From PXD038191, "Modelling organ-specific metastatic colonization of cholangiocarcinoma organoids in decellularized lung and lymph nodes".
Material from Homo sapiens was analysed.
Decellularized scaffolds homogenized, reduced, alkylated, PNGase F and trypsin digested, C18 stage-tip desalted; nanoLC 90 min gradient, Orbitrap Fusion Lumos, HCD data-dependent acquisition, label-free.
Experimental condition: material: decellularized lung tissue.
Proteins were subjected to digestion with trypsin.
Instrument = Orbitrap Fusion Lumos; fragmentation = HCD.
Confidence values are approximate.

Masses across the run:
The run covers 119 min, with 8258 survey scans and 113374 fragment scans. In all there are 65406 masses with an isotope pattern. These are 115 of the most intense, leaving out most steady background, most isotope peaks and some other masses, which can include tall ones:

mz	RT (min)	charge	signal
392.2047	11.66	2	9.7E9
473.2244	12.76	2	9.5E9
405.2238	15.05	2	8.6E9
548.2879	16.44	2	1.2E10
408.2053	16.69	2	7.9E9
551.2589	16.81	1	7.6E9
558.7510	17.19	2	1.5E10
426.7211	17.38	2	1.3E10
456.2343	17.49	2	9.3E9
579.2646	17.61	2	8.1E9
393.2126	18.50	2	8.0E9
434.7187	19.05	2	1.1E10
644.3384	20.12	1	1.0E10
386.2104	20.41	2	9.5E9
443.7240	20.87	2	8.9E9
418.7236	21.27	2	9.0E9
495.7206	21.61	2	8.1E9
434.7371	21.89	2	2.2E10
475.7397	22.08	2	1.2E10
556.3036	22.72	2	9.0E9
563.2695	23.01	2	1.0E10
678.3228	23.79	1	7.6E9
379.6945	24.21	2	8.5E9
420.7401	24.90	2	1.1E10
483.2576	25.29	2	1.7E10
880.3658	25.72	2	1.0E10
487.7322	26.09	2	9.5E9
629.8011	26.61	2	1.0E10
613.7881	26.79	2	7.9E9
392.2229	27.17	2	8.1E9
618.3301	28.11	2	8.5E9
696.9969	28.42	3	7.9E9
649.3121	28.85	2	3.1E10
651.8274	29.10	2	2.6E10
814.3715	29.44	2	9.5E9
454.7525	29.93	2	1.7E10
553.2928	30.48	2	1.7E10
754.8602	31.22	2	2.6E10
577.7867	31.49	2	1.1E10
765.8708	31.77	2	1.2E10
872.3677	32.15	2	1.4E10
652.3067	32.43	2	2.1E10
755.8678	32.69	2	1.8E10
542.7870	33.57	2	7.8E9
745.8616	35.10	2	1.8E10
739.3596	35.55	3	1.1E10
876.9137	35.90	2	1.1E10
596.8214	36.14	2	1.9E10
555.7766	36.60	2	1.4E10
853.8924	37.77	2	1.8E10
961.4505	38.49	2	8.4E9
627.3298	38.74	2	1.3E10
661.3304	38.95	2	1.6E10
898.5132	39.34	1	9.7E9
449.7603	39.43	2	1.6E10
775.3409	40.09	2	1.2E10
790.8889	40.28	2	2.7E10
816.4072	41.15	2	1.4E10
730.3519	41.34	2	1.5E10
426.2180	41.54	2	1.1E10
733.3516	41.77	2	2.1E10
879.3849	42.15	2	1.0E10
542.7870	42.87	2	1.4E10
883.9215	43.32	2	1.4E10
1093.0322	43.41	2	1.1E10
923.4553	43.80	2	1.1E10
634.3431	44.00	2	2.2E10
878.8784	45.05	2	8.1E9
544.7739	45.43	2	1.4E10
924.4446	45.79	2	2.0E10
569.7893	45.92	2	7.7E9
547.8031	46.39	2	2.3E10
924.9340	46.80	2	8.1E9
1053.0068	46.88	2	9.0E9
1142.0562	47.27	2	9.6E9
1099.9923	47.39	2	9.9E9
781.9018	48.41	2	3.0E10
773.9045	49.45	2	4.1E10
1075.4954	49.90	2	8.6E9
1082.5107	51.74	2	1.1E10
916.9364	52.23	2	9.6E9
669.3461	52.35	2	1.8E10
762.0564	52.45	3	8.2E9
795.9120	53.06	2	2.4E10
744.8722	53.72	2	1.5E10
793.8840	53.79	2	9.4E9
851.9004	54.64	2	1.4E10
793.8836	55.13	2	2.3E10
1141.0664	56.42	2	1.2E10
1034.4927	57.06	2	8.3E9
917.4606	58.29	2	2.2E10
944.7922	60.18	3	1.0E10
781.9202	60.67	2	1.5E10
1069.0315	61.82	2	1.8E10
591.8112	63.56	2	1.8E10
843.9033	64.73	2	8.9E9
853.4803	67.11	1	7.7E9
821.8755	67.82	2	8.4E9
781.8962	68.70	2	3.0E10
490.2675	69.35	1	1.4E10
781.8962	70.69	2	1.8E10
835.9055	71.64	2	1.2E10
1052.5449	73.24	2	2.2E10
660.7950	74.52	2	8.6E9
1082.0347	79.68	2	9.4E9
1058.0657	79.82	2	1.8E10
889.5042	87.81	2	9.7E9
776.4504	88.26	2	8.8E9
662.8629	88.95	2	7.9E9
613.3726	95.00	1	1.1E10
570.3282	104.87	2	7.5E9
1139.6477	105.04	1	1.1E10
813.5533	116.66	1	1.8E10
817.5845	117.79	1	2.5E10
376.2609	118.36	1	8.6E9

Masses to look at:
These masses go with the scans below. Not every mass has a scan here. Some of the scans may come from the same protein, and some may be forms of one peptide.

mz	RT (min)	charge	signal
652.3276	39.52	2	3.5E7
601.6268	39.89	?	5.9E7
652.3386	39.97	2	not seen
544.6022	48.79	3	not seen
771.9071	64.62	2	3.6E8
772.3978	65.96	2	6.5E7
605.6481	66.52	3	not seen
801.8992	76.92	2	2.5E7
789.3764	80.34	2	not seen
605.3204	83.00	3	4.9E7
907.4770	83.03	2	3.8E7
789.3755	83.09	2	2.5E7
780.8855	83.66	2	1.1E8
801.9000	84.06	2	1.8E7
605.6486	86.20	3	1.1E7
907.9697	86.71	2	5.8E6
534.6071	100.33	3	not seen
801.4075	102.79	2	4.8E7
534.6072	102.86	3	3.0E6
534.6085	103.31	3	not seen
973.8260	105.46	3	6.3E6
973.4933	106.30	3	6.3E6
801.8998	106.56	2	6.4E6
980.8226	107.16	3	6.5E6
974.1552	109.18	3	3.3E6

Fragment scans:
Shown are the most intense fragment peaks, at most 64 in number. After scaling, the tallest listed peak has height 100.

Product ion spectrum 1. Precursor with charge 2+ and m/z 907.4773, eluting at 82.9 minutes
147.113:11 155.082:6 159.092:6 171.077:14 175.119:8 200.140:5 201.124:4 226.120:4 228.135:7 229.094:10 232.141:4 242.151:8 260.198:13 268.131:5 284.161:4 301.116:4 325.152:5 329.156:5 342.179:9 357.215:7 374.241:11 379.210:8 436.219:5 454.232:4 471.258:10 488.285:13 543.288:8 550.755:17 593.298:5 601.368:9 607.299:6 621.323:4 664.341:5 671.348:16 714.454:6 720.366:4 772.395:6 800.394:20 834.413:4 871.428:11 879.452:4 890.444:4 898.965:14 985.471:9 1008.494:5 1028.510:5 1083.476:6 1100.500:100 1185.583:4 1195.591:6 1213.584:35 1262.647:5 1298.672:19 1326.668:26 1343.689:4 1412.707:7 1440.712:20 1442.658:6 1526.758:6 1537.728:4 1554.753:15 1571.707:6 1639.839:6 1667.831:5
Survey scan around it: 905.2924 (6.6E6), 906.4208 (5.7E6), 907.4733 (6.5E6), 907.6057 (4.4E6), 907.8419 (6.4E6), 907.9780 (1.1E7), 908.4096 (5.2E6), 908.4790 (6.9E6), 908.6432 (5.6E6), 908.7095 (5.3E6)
Candidate: GRDTLQEANDILNNLK
Probability: 0.98
Source protein: Laminin subunit gamma-1 (LAMC1, P11047)
Ion assignments:
b10	1100.500
b11	1213.584
b12	1326.668
b13	1440.712
b7	800.394
a12	1298.672
b10(2+)	550.755
b6	671.348
b14	1554.753
precursor-NH3(2+)	898.965
y4	488.285
y2	260.198
y1	147.113
y3	374.241
b8	871.428
y4-NH3	471.258
int NN	229.094
y5	601.368
b9	985.471
int LNN	342.179
int LQ	242.151
b5	543.288
int LN	228.135
y3-NH3	357.215
a15	1639.839
a14	1526.758
y6	714.454
b11(2+)	607.299
b10-NH3	1083.476
a7	772.395
b15	1667.831
b3	329.156
int LN-CO	200.140
b8(2+)	436.219
b14-NH3	1537.728
a11	1185.583
int AND	301.116

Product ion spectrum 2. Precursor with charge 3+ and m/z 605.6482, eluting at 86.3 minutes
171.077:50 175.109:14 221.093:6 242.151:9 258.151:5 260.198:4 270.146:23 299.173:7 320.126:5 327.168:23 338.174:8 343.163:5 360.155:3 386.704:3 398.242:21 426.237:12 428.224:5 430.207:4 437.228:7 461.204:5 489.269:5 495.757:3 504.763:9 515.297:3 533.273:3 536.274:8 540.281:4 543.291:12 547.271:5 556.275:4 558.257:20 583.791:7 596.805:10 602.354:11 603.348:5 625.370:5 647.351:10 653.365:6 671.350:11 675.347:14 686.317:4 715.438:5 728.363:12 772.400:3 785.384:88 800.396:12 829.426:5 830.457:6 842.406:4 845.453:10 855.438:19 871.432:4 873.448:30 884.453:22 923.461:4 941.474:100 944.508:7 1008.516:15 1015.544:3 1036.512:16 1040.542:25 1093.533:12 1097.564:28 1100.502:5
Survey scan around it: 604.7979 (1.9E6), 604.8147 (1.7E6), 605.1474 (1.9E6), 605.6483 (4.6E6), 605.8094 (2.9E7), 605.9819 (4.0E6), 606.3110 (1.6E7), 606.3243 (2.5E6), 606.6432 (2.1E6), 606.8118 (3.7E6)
Candidate: GRDTLQEANDILN(+0.98)NLK
Probability: 0.50
Also possible: GRDTLQEANDILNN(+0.98)LK, probability 0.40
The site of the modification is ambiguous.
Source protein: Laminin subunit gamma-1 (LAMC1, P11047)
Ion assignments, taking the likeliest candidate:
b5	543.291
b7	800.396
b6	671.350
y5	602.354
y8	944.508
b10	1100.502
y4	489.269
y6	715.438
b4	430.207
b8	871.432
y2	260.198
a7	772.400
y9	1015.544
a5	515.297

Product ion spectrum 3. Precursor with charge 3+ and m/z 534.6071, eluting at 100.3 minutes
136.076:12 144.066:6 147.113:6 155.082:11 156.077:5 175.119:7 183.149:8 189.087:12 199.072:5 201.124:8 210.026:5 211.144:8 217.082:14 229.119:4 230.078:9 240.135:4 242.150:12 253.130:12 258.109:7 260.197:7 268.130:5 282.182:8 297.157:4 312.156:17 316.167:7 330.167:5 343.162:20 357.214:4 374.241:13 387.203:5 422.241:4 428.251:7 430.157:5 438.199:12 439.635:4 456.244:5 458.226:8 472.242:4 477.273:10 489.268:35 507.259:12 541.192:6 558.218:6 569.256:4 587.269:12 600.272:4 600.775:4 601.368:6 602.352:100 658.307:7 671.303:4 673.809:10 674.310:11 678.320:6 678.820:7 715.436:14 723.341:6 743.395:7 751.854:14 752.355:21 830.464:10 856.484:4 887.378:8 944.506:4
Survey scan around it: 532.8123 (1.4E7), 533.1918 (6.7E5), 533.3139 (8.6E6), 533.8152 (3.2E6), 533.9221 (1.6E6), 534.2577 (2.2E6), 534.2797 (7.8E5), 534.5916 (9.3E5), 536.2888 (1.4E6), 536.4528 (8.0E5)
Against scan 1, this peptide measures about 212.14 Da lighter. Shared peaks include scan 1's y1, y2 and y3.
Candidate: DTLQEANDILN(+0.98)NLK
Probability: 0.98
Source protein: Laminin subunit gamma-1 (LAMC1, P11047)
Ion assignments:
y5	602.352
y4	489.268
int NDI	343.162
b3-H2O	312.156
b2	217.082
y6	715.436
y3	374.241
a2	189.087
b5	587.269
int LQ	242.150
y7	830.464
int ND	230.078
b4	458.226
b8	887.378
int DI-CO	201.124
y2	260.197
int QE	258.109
b6	658.307
y1	147.113
b3	330.167
int NDIL	456.244
int EAND	430.157
b2-H2O	199.072
int DI	229.119
y4-NH3	472.242
y8	944.506
y3-NH3	357.214
b5-H2O	569.256

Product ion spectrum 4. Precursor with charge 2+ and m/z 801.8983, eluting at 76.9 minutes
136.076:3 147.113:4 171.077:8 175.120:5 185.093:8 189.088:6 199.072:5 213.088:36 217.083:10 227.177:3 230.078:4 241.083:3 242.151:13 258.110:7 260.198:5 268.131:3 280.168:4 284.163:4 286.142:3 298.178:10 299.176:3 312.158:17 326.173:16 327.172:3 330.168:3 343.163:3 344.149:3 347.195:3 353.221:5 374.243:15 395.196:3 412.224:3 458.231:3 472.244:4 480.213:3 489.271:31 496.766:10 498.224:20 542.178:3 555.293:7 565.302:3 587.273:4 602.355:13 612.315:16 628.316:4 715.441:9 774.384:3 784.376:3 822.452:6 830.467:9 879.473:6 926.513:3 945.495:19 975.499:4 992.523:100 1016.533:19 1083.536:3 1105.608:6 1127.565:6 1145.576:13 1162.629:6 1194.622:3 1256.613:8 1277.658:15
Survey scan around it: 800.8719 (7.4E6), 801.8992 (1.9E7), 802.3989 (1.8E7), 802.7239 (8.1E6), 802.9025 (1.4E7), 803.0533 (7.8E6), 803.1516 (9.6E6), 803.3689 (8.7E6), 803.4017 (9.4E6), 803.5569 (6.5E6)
Relative to scan 3, this peptide measures about 0.98 Da heavier. The peaks in common include that scan's b5, y1, y2, y3, y4, y5, y6 and y7. Shifted by that mass: scan 3's y8 to 945.495.
Candidate: DTLQEAN(+0.98)DILN(+0.98)NLK
Probability: 0.95
Source protein: Laminin subunit gamma-1 (LAMC1, P11047)
Ion assignments:
y4	489.271
y8	945.495
y9	1016.533
b3-H2O	312.158
y3	374.243
y5	602.355
y10	1145.576
b2	217.083
y6	715.441
y7	830.467
y11-NH3	1256.613
a2	189.088
y10-H2O	1127.565
b2-H2O	199.072
y2	260.198
y1	147.113
y11-H2O(2+)	628.316
b5	587.273
y4-NH3	472.244
int LN(+0.98)N	343.163
b3	330.168
b4	458.231
int N(+0.98)DI	344.149

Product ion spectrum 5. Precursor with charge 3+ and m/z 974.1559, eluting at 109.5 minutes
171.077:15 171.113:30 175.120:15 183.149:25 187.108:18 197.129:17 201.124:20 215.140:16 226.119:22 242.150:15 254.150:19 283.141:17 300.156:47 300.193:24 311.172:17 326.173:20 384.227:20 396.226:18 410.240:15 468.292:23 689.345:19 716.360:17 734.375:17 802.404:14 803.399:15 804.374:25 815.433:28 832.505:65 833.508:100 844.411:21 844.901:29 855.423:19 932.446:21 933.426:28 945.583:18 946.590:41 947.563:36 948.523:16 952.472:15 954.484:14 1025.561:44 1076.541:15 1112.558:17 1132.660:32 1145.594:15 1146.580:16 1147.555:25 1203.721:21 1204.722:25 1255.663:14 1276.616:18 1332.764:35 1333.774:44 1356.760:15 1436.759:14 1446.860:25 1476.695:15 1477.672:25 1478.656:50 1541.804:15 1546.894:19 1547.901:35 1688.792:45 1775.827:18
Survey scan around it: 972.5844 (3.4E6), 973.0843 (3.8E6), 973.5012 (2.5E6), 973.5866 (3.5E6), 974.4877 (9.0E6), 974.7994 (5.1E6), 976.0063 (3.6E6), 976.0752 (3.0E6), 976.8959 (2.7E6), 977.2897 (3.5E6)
Candidate: AVEIYASVAQLSPLDSETLEN(+0.98)EAN(+0.98)NIK
Probability: 0.45
Also possible: AVEIYASVAQLSPLDSETLEN(+0.98)EANN(+0.98)IK, probability 0.40
The site of the modification is ambiguous.
Source protein: Laminin subunit gamma-1 (LAMC1, P11047)
Ion assignments, taking the likeliest candidate:
y13	1478.656
b3	300.156
y15	1688.792
b2	171.113
y15(2+)	844.901
b8-H2O	815.433
y8	933.426
y10	1147.555
y7	804.374
int PLD	326.173
y6	689.345
y11	1276.616
y16	1775.827
b7	734.375
b7-H2O	716.360

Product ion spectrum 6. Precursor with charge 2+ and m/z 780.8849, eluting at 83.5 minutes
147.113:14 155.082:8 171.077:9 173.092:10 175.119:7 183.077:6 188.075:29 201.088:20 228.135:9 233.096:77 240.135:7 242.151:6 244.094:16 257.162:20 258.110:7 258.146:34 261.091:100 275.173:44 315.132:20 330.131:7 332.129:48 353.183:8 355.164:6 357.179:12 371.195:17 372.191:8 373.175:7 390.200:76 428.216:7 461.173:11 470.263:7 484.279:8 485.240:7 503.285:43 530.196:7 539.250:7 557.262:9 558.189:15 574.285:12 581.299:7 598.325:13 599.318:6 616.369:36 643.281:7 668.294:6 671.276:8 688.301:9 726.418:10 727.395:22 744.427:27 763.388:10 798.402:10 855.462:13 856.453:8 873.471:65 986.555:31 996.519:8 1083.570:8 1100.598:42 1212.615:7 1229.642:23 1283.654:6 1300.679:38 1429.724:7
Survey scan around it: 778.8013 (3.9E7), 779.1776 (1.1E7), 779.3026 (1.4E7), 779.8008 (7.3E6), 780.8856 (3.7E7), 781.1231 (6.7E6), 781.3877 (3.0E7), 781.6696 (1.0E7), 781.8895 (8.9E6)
Candidate: MEAENLEQLIDQK
Probability: 0.99
Source protein: Laminin subunit gamma-1 (LAMC1, P11047)
Ion assignments:
b2	261.091
a2	233.096
y3	390.200
y7	873.471
b3	332.129
y2	275.173
y4	503.285
y9	1100.598
y11	1300.679
y5	616.369
y2-NH3	258.146
y8	986.555
y6	744.427
y10	1229.642
y6-NH3	727.395
int AEN	315.132
y2-H2O	257.162
int EA	201.088
int LEQ	371.195
int EN	244.094
b5-NH3	558.189
y1	147.113
y7-H2O	855.462
int ENL	357.179
b4	461.173
int EA-CO	173.092
y6-H2O	726.418
b6	688.301
int NL	228.135
y7-NH3	856.453
y9-NH3	1083.570
y3-H2O	372.191
int LEQ-H2O	353.183
b6-NH3	671.276
int LEQL	484.279
y10-NH3	1212.615
y3-NH3	373.175
int AENL	428.216
y12	1429.724
int QLID	470.263
int NLEQ	485.240
int EQ	258.110
int EAE	330.131
int QL	242.151
int EA-H2O	183.077
y11-NH3	1283.654

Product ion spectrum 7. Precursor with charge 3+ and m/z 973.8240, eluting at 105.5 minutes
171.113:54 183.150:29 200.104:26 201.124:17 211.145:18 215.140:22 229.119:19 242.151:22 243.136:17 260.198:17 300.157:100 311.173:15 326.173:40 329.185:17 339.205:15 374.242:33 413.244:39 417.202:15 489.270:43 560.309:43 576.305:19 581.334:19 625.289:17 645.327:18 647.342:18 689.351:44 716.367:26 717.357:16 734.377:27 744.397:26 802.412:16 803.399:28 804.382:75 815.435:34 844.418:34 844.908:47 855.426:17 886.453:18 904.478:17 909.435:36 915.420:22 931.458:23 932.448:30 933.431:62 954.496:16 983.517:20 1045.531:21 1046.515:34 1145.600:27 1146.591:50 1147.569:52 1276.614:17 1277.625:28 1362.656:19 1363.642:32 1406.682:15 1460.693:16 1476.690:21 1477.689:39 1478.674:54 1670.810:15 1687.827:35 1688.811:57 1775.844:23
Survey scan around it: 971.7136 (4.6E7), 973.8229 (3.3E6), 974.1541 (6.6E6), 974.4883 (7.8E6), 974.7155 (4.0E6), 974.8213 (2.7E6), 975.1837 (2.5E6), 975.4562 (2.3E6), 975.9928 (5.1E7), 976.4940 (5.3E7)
Candidate: AVEIYASVAQLSPLDSETLENEAN(+0.98)NIK
Probability: 0.90
Also possible: AVEIYASVAQLSPLDSETLENEANN(+0.98)IK, probability 0.10
The site of the modification is ambiguous.
Source protein: Laminin subunit gamma-1 (LAMC1, P11047)
Ion assignments, taking the likeliest candidate:
b3	300.157
b2	171.113
y10	1146.591
y6	689.351
y5	560.309
y4	489.270
int PLD	326.173
y13	1477.689
b4	413.244
y15	1687.827
b8-H2O	815.435
y15(2+)	844.418
y3	374.242
y8	932.448
int PL-CO	183.150
y7	803.399
b11	1145.600
b7	734.377
int AQ	200.104
b7-H2O	716.367
y8-NH3	915.420
int QL	242.151
int TL	215.140
y9	1045.531
y12	1362.656
b5	576.305
int VE	229.119
int PL	211.145
b6	647.342
b9-H2O	886.453
int QLS	329.185
int EI	243.136
b9	904.478
int LS	201.124
y2	260.198
y15-NH3	1670.810
int QLS-H2O	311.173

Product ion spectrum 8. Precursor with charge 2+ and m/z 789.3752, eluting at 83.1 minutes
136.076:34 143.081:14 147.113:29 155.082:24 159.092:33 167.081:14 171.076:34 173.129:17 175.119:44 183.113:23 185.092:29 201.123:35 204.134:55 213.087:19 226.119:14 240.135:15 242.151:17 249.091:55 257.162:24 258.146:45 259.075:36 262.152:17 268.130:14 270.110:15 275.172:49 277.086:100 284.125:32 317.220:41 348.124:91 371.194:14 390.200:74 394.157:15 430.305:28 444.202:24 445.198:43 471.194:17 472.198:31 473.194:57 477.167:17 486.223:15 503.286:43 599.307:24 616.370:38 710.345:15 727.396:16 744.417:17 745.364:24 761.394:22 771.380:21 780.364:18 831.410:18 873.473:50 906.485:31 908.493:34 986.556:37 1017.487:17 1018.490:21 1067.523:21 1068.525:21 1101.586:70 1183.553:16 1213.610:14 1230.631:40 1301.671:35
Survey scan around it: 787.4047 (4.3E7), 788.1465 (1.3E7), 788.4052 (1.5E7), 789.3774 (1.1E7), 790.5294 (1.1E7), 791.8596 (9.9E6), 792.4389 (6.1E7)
Compared with scan 6, the neutral mass is about 16.98 Da heavier. Shared peaks include that scan's y1, y2, y3, y4, y5, y7 and y8.
Candidate: M(+15.99)EAEN(+0.98)LEQLIDQK
Probability: 0.99
Source protein: Laminin subunit gamma-1 (LAMC1, P11047)
Ion assignments:
b2	277.086
b3	348.124
y3	390.200
y9	1101.586
a2	249.091
y7	873.473
y2	275.172
y2-NH3	258.146
y4	503.286
y10	1230.631
y5	616.370
y8	986.556
b2-H2O	259.075
y11	1301.671
b3-CH4SO	284.125
y1	147.113
y2-H2O	257.162
b2-CH4SO	213.087
precursor-H2O(2+)	780.364
int QL	242.151
b4	477.167
y6-NH3	727.396
int N(+0.98)LEQ	486.223
y10-NH3	1213.610
int LEQ	371.194

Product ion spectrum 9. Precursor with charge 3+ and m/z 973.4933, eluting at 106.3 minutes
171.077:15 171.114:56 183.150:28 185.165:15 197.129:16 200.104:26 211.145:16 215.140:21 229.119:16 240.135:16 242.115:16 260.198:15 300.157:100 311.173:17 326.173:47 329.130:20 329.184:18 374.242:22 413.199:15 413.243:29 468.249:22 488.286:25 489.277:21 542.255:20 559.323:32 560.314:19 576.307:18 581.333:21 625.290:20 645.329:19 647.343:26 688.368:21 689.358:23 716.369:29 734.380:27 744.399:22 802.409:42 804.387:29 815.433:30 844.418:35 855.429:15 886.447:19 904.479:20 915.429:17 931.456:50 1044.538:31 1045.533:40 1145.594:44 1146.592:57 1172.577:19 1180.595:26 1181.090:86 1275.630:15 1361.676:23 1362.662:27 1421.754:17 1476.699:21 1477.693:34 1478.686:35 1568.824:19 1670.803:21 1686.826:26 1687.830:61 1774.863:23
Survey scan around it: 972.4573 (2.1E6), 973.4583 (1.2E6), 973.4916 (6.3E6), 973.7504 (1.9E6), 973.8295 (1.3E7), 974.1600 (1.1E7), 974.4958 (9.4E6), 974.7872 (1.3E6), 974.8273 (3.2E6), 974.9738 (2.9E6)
Compared with scan 7, the neutral mass is about 0.99 Da lighter. Shared peaks include that scan's b3, b4, b5, b6, b7, b9, y2 and y3. Shifted by that mass: scan 7's y4 to 488.286, y5 to 559.323, y6 to 688.368, y7 to 802.409, y8 to 931.456.
Candidate: AVEIYASVAQLSPLDSETLENEANNIK
Probability: 0.99
Source protein: Laminin subunit gamma-1 (LAMC1, P11047)
Ion assignments:
b3	300.157
y10 M+1	1146.592
b2	171.114
y8	931.456
int PLD	326.173
y10	1145.594
y7	802.409
y9 M+1	1045.533
y13 M+2	1478.686
y13 M+1	1477.693
y5	559.323
y9	1044.538
b8-H2O	815.433
b4	413.243
b7-H2O	716.369
b7	734.380
y15	1686.826
b6	647.343
y4	488.286
y12	1361.676
y3	374.242
y6	688.368
y13	1476.699
b9	904.479
b5	576.307
int QLS	329.184
int QLS-H2O	311.173
y2	260.198

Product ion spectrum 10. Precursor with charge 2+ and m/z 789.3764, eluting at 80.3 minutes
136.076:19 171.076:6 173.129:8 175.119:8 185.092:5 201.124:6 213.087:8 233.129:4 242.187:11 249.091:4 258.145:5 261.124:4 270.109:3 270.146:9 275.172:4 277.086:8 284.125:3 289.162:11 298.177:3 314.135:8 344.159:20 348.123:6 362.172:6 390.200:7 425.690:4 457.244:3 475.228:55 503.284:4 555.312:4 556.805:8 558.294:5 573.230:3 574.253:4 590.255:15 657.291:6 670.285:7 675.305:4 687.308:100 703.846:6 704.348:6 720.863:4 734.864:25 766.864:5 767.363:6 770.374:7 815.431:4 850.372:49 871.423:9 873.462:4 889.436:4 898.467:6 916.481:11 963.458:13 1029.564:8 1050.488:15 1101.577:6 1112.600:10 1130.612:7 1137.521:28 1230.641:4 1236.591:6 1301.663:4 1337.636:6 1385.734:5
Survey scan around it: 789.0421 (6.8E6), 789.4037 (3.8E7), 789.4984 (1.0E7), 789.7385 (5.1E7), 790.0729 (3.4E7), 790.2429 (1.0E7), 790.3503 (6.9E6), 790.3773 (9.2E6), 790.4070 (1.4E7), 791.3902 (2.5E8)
Same precursor as scan 8, but 3 min earlier. The peaks in common include scan 8's b2, b3, y2, y3, y4, y7, y9 and y11.
Candidate: M(+15.99)EAEN(+0.98)LEQLIDQK
Probability: 0.75
Source protein: Laminin subunit gamma-1 (LAMC1, P11047), if the peptide is right
Ion assignments:
b2	277.086
b2-CH4SO	213.087
y3	390.200
b3	348.123
y9	1101.577
y2-NH3	258.145
y4	503.284
y7	873.462
a2	249.091
y2	275.172
y11	1301.663
b3-CH4SO	284.125

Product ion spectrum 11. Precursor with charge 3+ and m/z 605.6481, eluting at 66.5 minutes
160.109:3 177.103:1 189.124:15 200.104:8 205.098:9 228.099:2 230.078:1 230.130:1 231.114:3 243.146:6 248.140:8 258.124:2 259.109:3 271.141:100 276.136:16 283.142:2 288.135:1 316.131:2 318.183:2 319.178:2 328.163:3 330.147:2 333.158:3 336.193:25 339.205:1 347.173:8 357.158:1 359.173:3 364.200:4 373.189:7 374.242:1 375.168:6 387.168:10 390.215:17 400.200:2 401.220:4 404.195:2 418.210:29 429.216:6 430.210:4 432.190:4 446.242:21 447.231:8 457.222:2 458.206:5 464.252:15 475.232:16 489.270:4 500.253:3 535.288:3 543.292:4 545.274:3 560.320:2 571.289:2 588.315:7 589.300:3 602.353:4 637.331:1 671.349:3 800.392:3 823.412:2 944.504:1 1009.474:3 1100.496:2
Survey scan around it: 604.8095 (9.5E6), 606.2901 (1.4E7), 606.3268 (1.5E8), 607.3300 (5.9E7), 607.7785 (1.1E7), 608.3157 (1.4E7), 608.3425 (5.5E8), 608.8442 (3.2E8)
Compared with scan 1, this peptide measures about 0.98 Da heavier. Recurring here: scan 1's b5, b6, b7, b10 and y3. Moved by the same mass: that scan's y4 to 489.270, y5 to 602.353.
Candidate: GRDTLQEANDILN(+0.98)NLK
Probability: 0.85
Source protein: Laminin subunit gamma-1 (LAMC1, P11047)
Ion assignments:
b4	430.210
y5	602.353
b5	543.292
y4	489.270
b7	800.392
b6	671.349
b10	1100.496
y8	944.504
y3	374.242

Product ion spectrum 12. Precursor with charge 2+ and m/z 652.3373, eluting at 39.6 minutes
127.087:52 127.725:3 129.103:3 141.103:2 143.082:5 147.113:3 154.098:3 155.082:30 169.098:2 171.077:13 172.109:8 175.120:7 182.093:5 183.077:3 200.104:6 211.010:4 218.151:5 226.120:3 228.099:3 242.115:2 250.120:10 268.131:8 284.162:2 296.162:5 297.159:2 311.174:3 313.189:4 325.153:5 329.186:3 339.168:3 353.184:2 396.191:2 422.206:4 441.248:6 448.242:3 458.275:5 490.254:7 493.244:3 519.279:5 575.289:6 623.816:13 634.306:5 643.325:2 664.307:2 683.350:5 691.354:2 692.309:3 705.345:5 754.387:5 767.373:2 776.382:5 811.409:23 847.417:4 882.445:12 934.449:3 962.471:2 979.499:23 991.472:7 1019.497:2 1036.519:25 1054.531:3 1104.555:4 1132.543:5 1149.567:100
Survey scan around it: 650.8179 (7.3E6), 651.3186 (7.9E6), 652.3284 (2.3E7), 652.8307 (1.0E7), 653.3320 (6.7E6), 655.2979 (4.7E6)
Candidate: QALGSAAADATEAK
Probability: 0.90
Source protein: Laminin subunit gamma-1 (LAMC1, P11047)
Ion assignments:
a2	172.109
y11	991.472
b2	200.104
y7	705.345
b2-H2O	182.093
b3-NH3	296.162
y8	776.382
y5	519.279
y6	634.306
y2	218.151
y12	1104.555
b3	313.189
y9	847.417
y4	448.242
y1-H2O	129.103
b2-NH3	183.077
y1	147.113
y10	934.449
y3-H2O	329.186
precursor-H2O(2+)	643.325
b9-H2O	767.373
b4-NH3	353.184

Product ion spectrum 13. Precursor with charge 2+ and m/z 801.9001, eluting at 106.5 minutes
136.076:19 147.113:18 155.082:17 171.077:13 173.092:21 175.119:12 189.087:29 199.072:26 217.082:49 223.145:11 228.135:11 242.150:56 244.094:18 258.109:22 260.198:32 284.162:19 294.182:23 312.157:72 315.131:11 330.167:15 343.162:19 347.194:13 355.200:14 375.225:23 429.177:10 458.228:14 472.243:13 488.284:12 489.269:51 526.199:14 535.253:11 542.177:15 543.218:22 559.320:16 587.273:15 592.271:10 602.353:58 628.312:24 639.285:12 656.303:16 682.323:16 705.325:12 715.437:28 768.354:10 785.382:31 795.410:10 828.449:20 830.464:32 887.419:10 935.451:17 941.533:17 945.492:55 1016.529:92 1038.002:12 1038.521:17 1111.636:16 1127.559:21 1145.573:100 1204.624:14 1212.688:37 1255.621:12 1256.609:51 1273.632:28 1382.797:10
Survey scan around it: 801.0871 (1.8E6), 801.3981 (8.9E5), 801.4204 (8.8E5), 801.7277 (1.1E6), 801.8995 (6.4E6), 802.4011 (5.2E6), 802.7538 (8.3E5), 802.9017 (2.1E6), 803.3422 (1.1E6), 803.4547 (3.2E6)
The same precursor as scan 4, but 30 min later. A modification may sit on another residue here, which would move the fragments between the two sites. The peaks in common include that scan's y2, y4, y5, y6, y7, y8, y9 and y10.
Candidate: DTLQEAN(+0.98)DILNN(+0.98)LK
Probability: 0.98
Source protein: Laminin subunit gamma-1 (LAMC1, P11047)
Ion assignments:
y10	1145.573
y9	1016.529
b3-H2O	312.157
y5	602.353
int LQ	242.150
y8	945.492
y4	489.269
y11-NH3	1256.609
b2	217.082
y7	830.464
y2	260.198
a2	189.087
y6	715.437
y11	1273.632
b2-H2O	199.072
y11-H2O(2+)	628.312
y3	375.225
int QE	258.109
y10-H2O	1127.559
int LNN(+0.98)	343.162
y1	147.113
b3	330.167
b5	587.273
b4	458.228
y4-NH3	472.243
y11-H2O	1255.621
int LN	228.135

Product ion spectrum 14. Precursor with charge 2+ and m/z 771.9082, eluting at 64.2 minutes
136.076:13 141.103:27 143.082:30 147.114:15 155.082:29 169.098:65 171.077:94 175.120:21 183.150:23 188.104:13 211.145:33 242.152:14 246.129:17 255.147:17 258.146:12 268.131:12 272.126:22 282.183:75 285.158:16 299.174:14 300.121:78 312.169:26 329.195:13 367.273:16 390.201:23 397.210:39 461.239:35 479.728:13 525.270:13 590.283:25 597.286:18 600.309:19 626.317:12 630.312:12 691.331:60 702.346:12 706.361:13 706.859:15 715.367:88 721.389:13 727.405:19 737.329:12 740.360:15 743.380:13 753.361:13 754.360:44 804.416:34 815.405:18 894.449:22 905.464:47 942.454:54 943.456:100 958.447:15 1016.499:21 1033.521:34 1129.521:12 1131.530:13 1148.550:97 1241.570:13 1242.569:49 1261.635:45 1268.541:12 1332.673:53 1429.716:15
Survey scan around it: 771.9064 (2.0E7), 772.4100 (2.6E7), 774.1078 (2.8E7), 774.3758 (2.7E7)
Candidate: IPAIN(+0.98)QTITEANEK
Probability: 0.98
Source protein: Laminin subunit gamma-1 (LAMC1, P11047)
Ion assignments:
y10	1148.550
y13(2+)	715.367
b3	282.183
int PA	169.098
y6	691.331
y12	1332.673
y8	905.464
y11	1261.635
int PAIN(+0.98)	397.210
y4	461.239
y9	1033.521
y7	804.416
b2	211.145
int PA-CO	141.103
y5	590.283
y3	390.201
a2	183.150
y9-NH3	1016.499
y1	147.114
y13	1429.716
y13-NH3(2+)	706.859
int PAIN(+0.98)Q	525.270
y10-NH3	1131.530
b7-H2O	721.389
y13-H2O(2+)	706.361
y2-H2O	258.146
int PAIN(+0.98)QT	626.317

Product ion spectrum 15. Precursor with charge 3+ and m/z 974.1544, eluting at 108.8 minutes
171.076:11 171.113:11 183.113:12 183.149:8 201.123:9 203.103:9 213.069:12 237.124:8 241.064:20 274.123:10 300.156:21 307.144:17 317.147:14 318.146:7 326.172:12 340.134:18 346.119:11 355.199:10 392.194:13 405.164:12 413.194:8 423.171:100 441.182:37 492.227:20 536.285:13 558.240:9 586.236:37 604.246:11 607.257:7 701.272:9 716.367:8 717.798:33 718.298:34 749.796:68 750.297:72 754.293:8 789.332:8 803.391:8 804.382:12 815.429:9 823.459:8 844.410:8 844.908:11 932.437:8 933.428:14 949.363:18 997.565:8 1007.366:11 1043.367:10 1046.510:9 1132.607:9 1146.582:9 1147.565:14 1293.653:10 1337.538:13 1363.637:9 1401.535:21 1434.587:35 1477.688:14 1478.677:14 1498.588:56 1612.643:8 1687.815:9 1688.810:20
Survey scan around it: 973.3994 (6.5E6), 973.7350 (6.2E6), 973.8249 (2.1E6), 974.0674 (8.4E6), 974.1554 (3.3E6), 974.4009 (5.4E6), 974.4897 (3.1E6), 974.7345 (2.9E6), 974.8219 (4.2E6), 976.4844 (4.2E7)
Candidate: AVEIYASVAQLSPLDSETLEN(+0.98)EAN(+0.98)NIK
Probability: 0.30
Also possible: AVEIYASVAQLSPLDSETLEN(+0.98)EANN(+0.98)IK, probability 0.30; AVEIYASVAQLSPLDSETLENEAN(+0.98)N(+0.98)IK, probability 0.25
The site of the modification is ambiguous.
Source protein: Laminin subunit gamma-1 (LAMC1, P11047)
Ion assignments, taking the likeliest candidate:
b3	300.156
y15	1688.810
y8	933.428
y10	1147.565
y13	1478.677
y7	804.382
y15(2+)	844.908
b2	171.113
y9	1046.510
y12	1363.637
b8-H2O	815.429
b7-H2O	716.367

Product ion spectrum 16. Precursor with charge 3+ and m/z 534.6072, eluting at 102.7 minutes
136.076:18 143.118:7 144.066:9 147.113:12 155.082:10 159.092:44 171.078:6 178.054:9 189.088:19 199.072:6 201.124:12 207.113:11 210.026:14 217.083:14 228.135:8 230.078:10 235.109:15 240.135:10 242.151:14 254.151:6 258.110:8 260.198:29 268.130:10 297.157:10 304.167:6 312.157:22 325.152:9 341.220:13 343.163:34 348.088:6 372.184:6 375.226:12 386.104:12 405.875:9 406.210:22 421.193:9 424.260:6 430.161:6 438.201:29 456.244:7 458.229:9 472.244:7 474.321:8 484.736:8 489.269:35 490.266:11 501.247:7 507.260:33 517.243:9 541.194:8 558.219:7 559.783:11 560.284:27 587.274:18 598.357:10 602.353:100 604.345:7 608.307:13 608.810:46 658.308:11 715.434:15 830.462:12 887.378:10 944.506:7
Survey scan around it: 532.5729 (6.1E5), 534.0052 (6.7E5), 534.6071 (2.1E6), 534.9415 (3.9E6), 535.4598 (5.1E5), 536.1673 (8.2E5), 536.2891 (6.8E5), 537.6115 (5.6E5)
Same precursor as scan 3, but 2 min later. A modification may sit on another residue here, which would move the fragments between the two sites. Shared peaks include that scan's b8, y1, y2, y4, y5, y6, y7 and y8.
Candidate: DTLQEANDILNN(+0.98)LK
Probability: 0.95
Source protein: Laminin subunit gamma-1 (LAMC1, P11047)
Ion assignments:
y5	602.353
y4	489.269
int NDI	343.163
y2	260.198
b3-H2O	312.157
a2	189.088
b5	587.274
y6	715.434
b2	217.083
int ILN	341.220
y1	147.113
y3	375.226
y7	830.462
b6	658.308
b8	887.378
b4	458.229
y8	944.506
y4-NH3	472.244
int NDIL	456.244
b2-H2O	199.072
int EAND	430.161

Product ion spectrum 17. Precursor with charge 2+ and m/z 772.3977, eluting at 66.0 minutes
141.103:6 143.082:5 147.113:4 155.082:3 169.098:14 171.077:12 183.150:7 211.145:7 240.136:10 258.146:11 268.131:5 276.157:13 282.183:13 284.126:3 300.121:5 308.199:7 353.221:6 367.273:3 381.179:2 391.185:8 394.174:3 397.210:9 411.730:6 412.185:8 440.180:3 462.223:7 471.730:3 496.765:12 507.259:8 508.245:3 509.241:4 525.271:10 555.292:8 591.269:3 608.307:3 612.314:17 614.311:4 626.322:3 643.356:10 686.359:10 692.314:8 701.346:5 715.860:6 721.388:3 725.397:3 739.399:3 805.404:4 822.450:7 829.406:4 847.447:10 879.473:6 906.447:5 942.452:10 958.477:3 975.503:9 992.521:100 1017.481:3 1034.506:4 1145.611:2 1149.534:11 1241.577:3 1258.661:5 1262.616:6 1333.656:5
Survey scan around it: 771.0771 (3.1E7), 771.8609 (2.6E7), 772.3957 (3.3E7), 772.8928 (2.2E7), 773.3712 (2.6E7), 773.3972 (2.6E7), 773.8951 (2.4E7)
Relative to scan 14, the neutral mass is about 0.98 Da heavier. Recurring here: scan 14's b2, b3 and y1. Shifted by that mass: that scan's y3 to 391.185, y4 to 462.223, y5 to 591.269, y6 to 692.314, y7 to 805.404.
Candidate: IPAIN(+0.98)QTITEAN(+0.98)EK
Probability: 0.98
Source protein: Laminin subunit gamma-1 (LAMC1, P11047)
Ion assignments:
y2	276.157
b3	282.183
y2-H2O	258.146
y10	1149.534
int PAIN(+0.98)Q	525.271
int PAIN(+0.98)	397.210
y6	692.314
y3	391.185
b2	211.145
a2	183.150
y4	462.223
y13(2+)	715.860
y11	1262.616
y8	906.447
y12	1333.656
y1	147.113
y9-NH3(2+)	509.241
y7	805.404
y9	1034.506
int PAIN(+0.98)QT	626.322
y5	591.269
b7-H2O	721.388
b7	739.399
y9-NH3	1017.481

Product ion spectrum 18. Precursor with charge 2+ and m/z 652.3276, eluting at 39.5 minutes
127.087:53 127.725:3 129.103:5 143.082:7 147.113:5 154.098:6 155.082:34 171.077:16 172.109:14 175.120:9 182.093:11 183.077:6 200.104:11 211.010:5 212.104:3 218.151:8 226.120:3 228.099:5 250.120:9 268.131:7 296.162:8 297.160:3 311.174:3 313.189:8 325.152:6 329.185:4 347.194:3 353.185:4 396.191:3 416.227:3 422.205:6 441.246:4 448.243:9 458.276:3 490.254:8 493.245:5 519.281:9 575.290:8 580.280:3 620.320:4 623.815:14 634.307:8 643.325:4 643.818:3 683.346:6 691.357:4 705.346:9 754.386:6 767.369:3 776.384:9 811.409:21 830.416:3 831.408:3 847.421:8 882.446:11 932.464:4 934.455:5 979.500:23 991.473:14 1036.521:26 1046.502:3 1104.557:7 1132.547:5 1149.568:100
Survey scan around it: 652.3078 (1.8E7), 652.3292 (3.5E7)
Same precursor as scan 12 and at about the same time. The peaks in common include scan 12's y5, y6, y7, y8, y9, y10, y11 and y12.
Candidate: QALGSAAADATEAK
Probability: 0.99
Source protein: Laminin subunit gamma-1 (LAMC1, P11047)
Ion assignments:
a2	172.109
y11	991.473
b2	200.104
b2-H2O	182.093
y8	776.384
y5	519.281
y4	448.243
y7	705.346
y2	218.151
y9	847.421
b3-NH3	296.162
b3	313.189
y6	634.307
y12	1104.557
b2-NH3	183.077
y1-H2O	129.103
y10	934.455
y1	147.113
precursor-H2O(2+)	643.325
b4-NH3	353.185
y3-H2O	329.185
precursor-NH3(2+)	643.818
y3	347.194
b9-H2O	767.369

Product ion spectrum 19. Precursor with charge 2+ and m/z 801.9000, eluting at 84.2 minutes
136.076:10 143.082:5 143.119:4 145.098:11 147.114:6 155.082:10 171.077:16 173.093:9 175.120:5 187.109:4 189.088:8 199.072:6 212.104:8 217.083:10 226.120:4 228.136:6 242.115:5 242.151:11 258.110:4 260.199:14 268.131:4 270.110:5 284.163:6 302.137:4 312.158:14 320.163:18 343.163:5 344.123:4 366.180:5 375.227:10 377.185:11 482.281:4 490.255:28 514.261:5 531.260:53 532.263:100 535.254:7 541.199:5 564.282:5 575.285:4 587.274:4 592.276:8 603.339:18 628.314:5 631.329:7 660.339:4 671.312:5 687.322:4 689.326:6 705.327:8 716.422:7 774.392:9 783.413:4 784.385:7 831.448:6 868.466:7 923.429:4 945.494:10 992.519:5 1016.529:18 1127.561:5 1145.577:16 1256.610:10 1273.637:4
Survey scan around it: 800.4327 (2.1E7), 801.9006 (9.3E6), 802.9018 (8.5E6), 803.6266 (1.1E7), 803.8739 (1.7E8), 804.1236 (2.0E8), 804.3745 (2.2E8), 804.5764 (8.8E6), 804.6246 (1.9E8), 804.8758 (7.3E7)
The same precursor as scan 13, but 22 min earlier. A modification may sit on another residue here, which would move the fragments between the two sites. Shared peaks include that scan's b5, y1, y2, y3, y8, y9, y10 and y11.
Candidate: DTLQEANDILN(+0.98)N(+0.98)LK
Probability: 0.99
Source protein: Laminin subunit gamma-1 (LAMC1, P11047)
Ion assignments:
y4	490.255
y5	603.339
y9	1016.529
y10	1145.577
b3-H2O	312.158
y2	260.199
b2	217.083
y3	375.227
y8	945.494
y11-NH3	1256.610
a2	189.088
y6	716.422
b2-H2O	199.072
y1	147.114
y7	831.448
y10-H2O	1127.561
int NDI	343.163
y11-H2O(2+)	628.314
y10-H2O(2+)	564.282
b5	587.274
y11	1273.637

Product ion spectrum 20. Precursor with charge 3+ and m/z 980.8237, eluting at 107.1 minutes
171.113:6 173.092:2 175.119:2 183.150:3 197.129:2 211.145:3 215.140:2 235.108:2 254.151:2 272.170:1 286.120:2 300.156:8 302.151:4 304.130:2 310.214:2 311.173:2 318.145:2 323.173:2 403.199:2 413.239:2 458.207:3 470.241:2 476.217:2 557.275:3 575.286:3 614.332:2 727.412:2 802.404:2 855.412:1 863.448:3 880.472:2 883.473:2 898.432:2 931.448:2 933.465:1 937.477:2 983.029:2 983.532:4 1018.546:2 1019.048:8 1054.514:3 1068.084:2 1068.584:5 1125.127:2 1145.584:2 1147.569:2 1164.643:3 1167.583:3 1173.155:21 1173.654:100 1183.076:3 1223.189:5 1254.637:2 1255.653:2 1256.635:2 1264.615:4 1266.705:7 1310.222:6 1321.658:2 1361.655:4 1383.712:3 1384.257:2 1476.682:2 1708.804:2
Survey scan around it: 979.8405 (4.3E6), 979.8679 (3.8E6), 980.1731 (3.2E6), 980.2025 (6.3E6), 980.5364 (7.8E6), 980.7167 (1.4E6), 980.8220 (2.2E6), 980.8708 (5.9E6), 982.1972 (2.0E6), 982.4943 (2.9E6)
Candidate: no peptide assigned

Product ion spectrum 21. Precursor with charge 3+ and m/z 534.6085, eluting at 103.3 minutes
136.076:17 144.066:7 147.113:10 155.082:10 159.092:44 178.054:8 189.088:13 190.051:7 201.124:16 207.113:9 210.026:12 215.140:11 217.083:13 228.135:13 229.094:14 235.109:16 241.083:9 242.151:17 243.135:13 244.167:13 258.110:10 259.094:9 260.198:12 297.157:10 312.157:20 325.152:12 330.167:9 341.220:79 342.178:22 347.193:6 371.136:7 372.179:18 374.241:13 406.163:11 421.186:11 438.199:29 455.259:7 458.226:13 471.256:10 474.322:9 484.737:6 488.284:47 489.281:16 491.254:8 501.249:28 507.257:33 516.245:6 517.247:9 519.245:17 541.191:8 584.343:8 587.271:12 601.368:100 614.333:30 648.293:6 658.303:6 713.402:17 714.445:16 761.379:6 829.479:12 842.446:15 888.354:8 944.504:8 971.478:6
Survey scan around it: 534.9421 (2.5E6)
Same precursor as scan 16. A modification may sit on another residue here, which would move the fragments between the two sites. The peaks in common include scan 16's b2, b4, b5, b6, y1, y2 and y8.
Candidate: DTLQEAN(+0.98)DILNNLK
Probability: 0.98
Source protein: Laminin subunit gamma-1 (LAMC1, P11047)
Ion assignments:
y5	601.368
int ILN	341.220
y4	488.284
int LNN	342.178
b3-H2O	312.157
y6	714.445
a2	189.088
y3	374.241
b2	217.083
b4	458.226
b5	587.271
y2	260.198
y7	829.479
y1	147.113
y4-NH3	471.256
b3	330.167
b8	888.354
y5-NH3	584.343
y8	944.504
int ILNN	455.259
b6	658.303

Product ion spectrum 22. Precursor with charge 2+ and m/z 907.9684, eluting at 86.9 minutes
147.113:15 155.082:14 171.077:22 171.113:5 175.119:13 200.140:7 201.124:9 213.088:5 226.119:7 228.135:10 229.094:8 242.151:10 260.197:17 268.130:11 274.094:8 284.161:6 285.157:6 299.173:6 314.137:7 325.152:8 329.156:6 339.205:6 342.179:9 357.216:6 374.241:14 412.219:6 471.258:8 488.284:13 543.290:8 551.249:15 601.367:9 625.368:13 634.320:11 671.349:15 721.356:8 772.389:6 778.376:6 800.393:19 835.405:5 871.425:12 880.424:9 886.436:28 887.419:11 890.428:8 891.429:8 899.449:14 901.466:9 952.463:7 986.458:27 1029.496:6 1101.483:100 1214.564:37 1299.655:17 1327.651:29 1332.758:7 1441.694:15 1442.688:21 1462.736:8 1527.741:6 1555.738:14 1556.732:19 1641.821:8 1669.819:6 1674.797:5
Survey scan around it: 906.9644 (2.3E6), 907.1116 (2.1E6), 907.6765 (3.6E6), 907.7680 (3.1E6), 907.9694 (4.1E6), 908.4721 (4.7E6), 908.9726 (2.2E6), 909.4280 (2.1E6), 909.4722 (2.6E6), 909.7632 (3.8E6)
The same neutral mass as scan 11, at another charge, but 20 min later. A modification may sit on another residue here, which would move the fragments between the two sites. The peaks in common include that scan's b5, b6, b7 and y3.
Candidate: GRDTLQEAN(+0.98)DILNNLK
Probability: 0.98
Source protein: Laminin subunit gamma-1 (LAMC1, P11047)
Ion assignments:
b10	1101.483
b11	1214.564
b12	1327.651
b9	986.458
b13 M+1	1442.688
b14 M+1	1556.732
b7	800.393
a12	1299.655
y2	260.197
y1	147.113
b10(2+)	551.249
b6	671.349
b13	1441.694
y3	374.241
precursor-NH3(2+)	899.449
b14	1555.738
y4	488.284
b8	871.425
int LN	228.135
int LQ	242.151
int LNN	342.179
y5	601.367
int NN	229.094
y4-NH3	471.258
b13(2+)	721.356
b5	543.290
int LN-CO	200.140
y3-NH3	357.216
a14	1527.741
b14(2+)	778.376
b3	329.156

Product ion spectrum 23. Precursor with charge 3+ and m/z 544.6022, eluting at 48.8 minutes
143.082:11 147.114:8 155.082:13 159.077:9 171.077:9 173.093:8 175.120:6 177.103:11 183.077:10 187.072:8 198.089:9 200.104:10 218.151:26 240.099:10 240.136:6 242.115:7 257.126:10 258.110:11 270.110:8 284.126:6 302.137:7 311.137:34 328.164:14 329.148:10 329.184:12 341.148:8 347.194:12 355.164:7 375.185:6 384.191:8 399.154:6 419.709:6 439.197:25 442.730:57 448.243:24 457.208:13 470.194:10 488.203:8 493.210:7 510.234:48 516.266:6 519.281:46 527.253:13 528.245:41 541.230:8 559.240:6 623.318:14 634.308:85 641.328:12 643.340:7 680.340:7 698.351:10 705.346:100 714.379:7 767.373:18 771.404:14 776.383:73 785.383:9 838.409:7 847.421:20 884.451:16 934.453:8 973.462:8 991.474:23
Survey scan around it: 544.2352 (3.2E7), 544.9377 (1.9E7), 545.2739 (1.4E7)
Compared with scan 12, this peptide measures about 328.12 Da heavier. The peaks in common include scan 12's y4, y5, y6, y7, y8, y9, y10 and y11. Moved by the same mass: scan 12's b3 to 641.328 (b6 here).
Candidate: EAQQALGSAAADATEAK
Probability: 0.99
Source protein: Laminin subunit gamma-1 (LAMC1, P11047)
Ion assignments:
y7	705.346
y6	634.308
y8	776.383
b5-H2O	510.234
y5	519.281
b5	528.245
b3-H2O	311.137
y2	218.151
b4-H2O	439.197
y4	448.243
y11	991.474
y9	847.421
b8-H2O	767.373
int AQQ	328.164
b6-H2O	623.318
b4	457.208
b6	641.328
y3	347.194
y3-H2O	329.184
int AA	143.082
int AAD	258.110
b2-H2O	183.077
int AQ	200.104
int QQ	257.126
b7	698.351
b3	329.148
b8	785.383
int SA	159.077
y10	934.453
a2	173.093
y11-H2O	973.462
y1	147.114
int AD	187.072
b9-H2O	838.409
b7-H2O	680.340
int ATE	302.137
int ATE-H2O	284.126

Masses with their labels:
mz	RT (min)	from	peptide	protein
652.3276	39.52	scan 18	QALGSAAADATEAK	LAMC1
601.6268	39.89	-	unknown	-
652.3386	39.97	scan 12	QALGSAAADATEAK	LAMC1
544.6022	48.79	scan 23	EAQQALGSAAADATEAK	LAMC1
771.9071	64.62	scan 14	IPAIN(+0.98)QTITEANEK	LAMC1
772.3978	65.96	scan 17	IPAIN(+0.98)QTITEAN(+0.98)EK	LAMC1
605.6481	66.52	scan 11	GRDTLQEANDILN(+0.98)NLK	LAMC1
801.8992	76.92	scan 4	DTLQEAN(+0.98)DILN(+0.98)NLK	LAMC1
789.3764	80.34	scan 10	M(+15.99)EAEN(+0.98)LEQLIDQK (uncertain)	LAMC1, if the peptide is right
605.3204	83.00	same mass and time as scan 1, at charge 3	GRDTLQEANDILNNLK	LAMC1
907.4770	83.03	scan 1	GRDTLQEANDILNNLK	LAMC1
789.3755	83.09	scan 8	M(+15.99)EAEN(+0.98)LEQLIDQK	LAMC1
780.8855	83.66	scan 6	MEAENLEQLIDQK	LAMC1
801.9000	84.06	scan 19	DTLQEANDILN(+0.98)N(+0.98)LK	LAMC1
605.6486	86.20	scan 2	GRDTLQEANDILN(+0.98)NLK (site uncertain)	LAMC1
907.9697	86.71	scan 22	GRDTLQEAN(+0.98)DILNNLK	LAMC1
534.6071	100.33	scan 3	DTLQEANDILN(+0.98)NLK	LAMC1
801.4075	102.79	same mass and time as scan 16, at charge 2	DTLQEANDILNN(+0.98)LK	LAMC1
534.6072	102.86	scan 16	DTLQEANDILNN(+0.98)LK	LAMC1
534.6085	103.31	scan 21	DTLQEAN(+0.98)DILNNLK	LAMC1
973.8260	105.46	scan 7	AVEIYASVAQLSPLDSETLENEAN(+0.98)NIK (site uncertain)	LAMC1
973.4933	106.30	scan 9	AVEIYASVAQLSPLDSETLENEANNIK	LAMC1
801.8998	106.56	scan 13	DTLQEAN(+0.98)DILNN(+0.98)LK	LAMC1
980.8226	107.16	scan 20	unknown	-
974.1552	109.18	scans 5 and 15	AVEIYASVAQLSPLDSETLEN(+0.98)EAN(+0.98)NIK (site uncertain)	LAMC1

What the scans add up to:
- Scans 1, 2, 3, 4, 5, 6, 7, 8, 9, 11, 12, 13, 14, 15, 16, 17, 18, 19, 21, 22 and 23: 7 peptides of Laminin subunit gamma-1 (LAMC1, P11047). These scans cover residues 1264-1303, 1356-1371, 1391-1404 and 1407-1423 of its 1609 residues. Scan 10 may belong here too.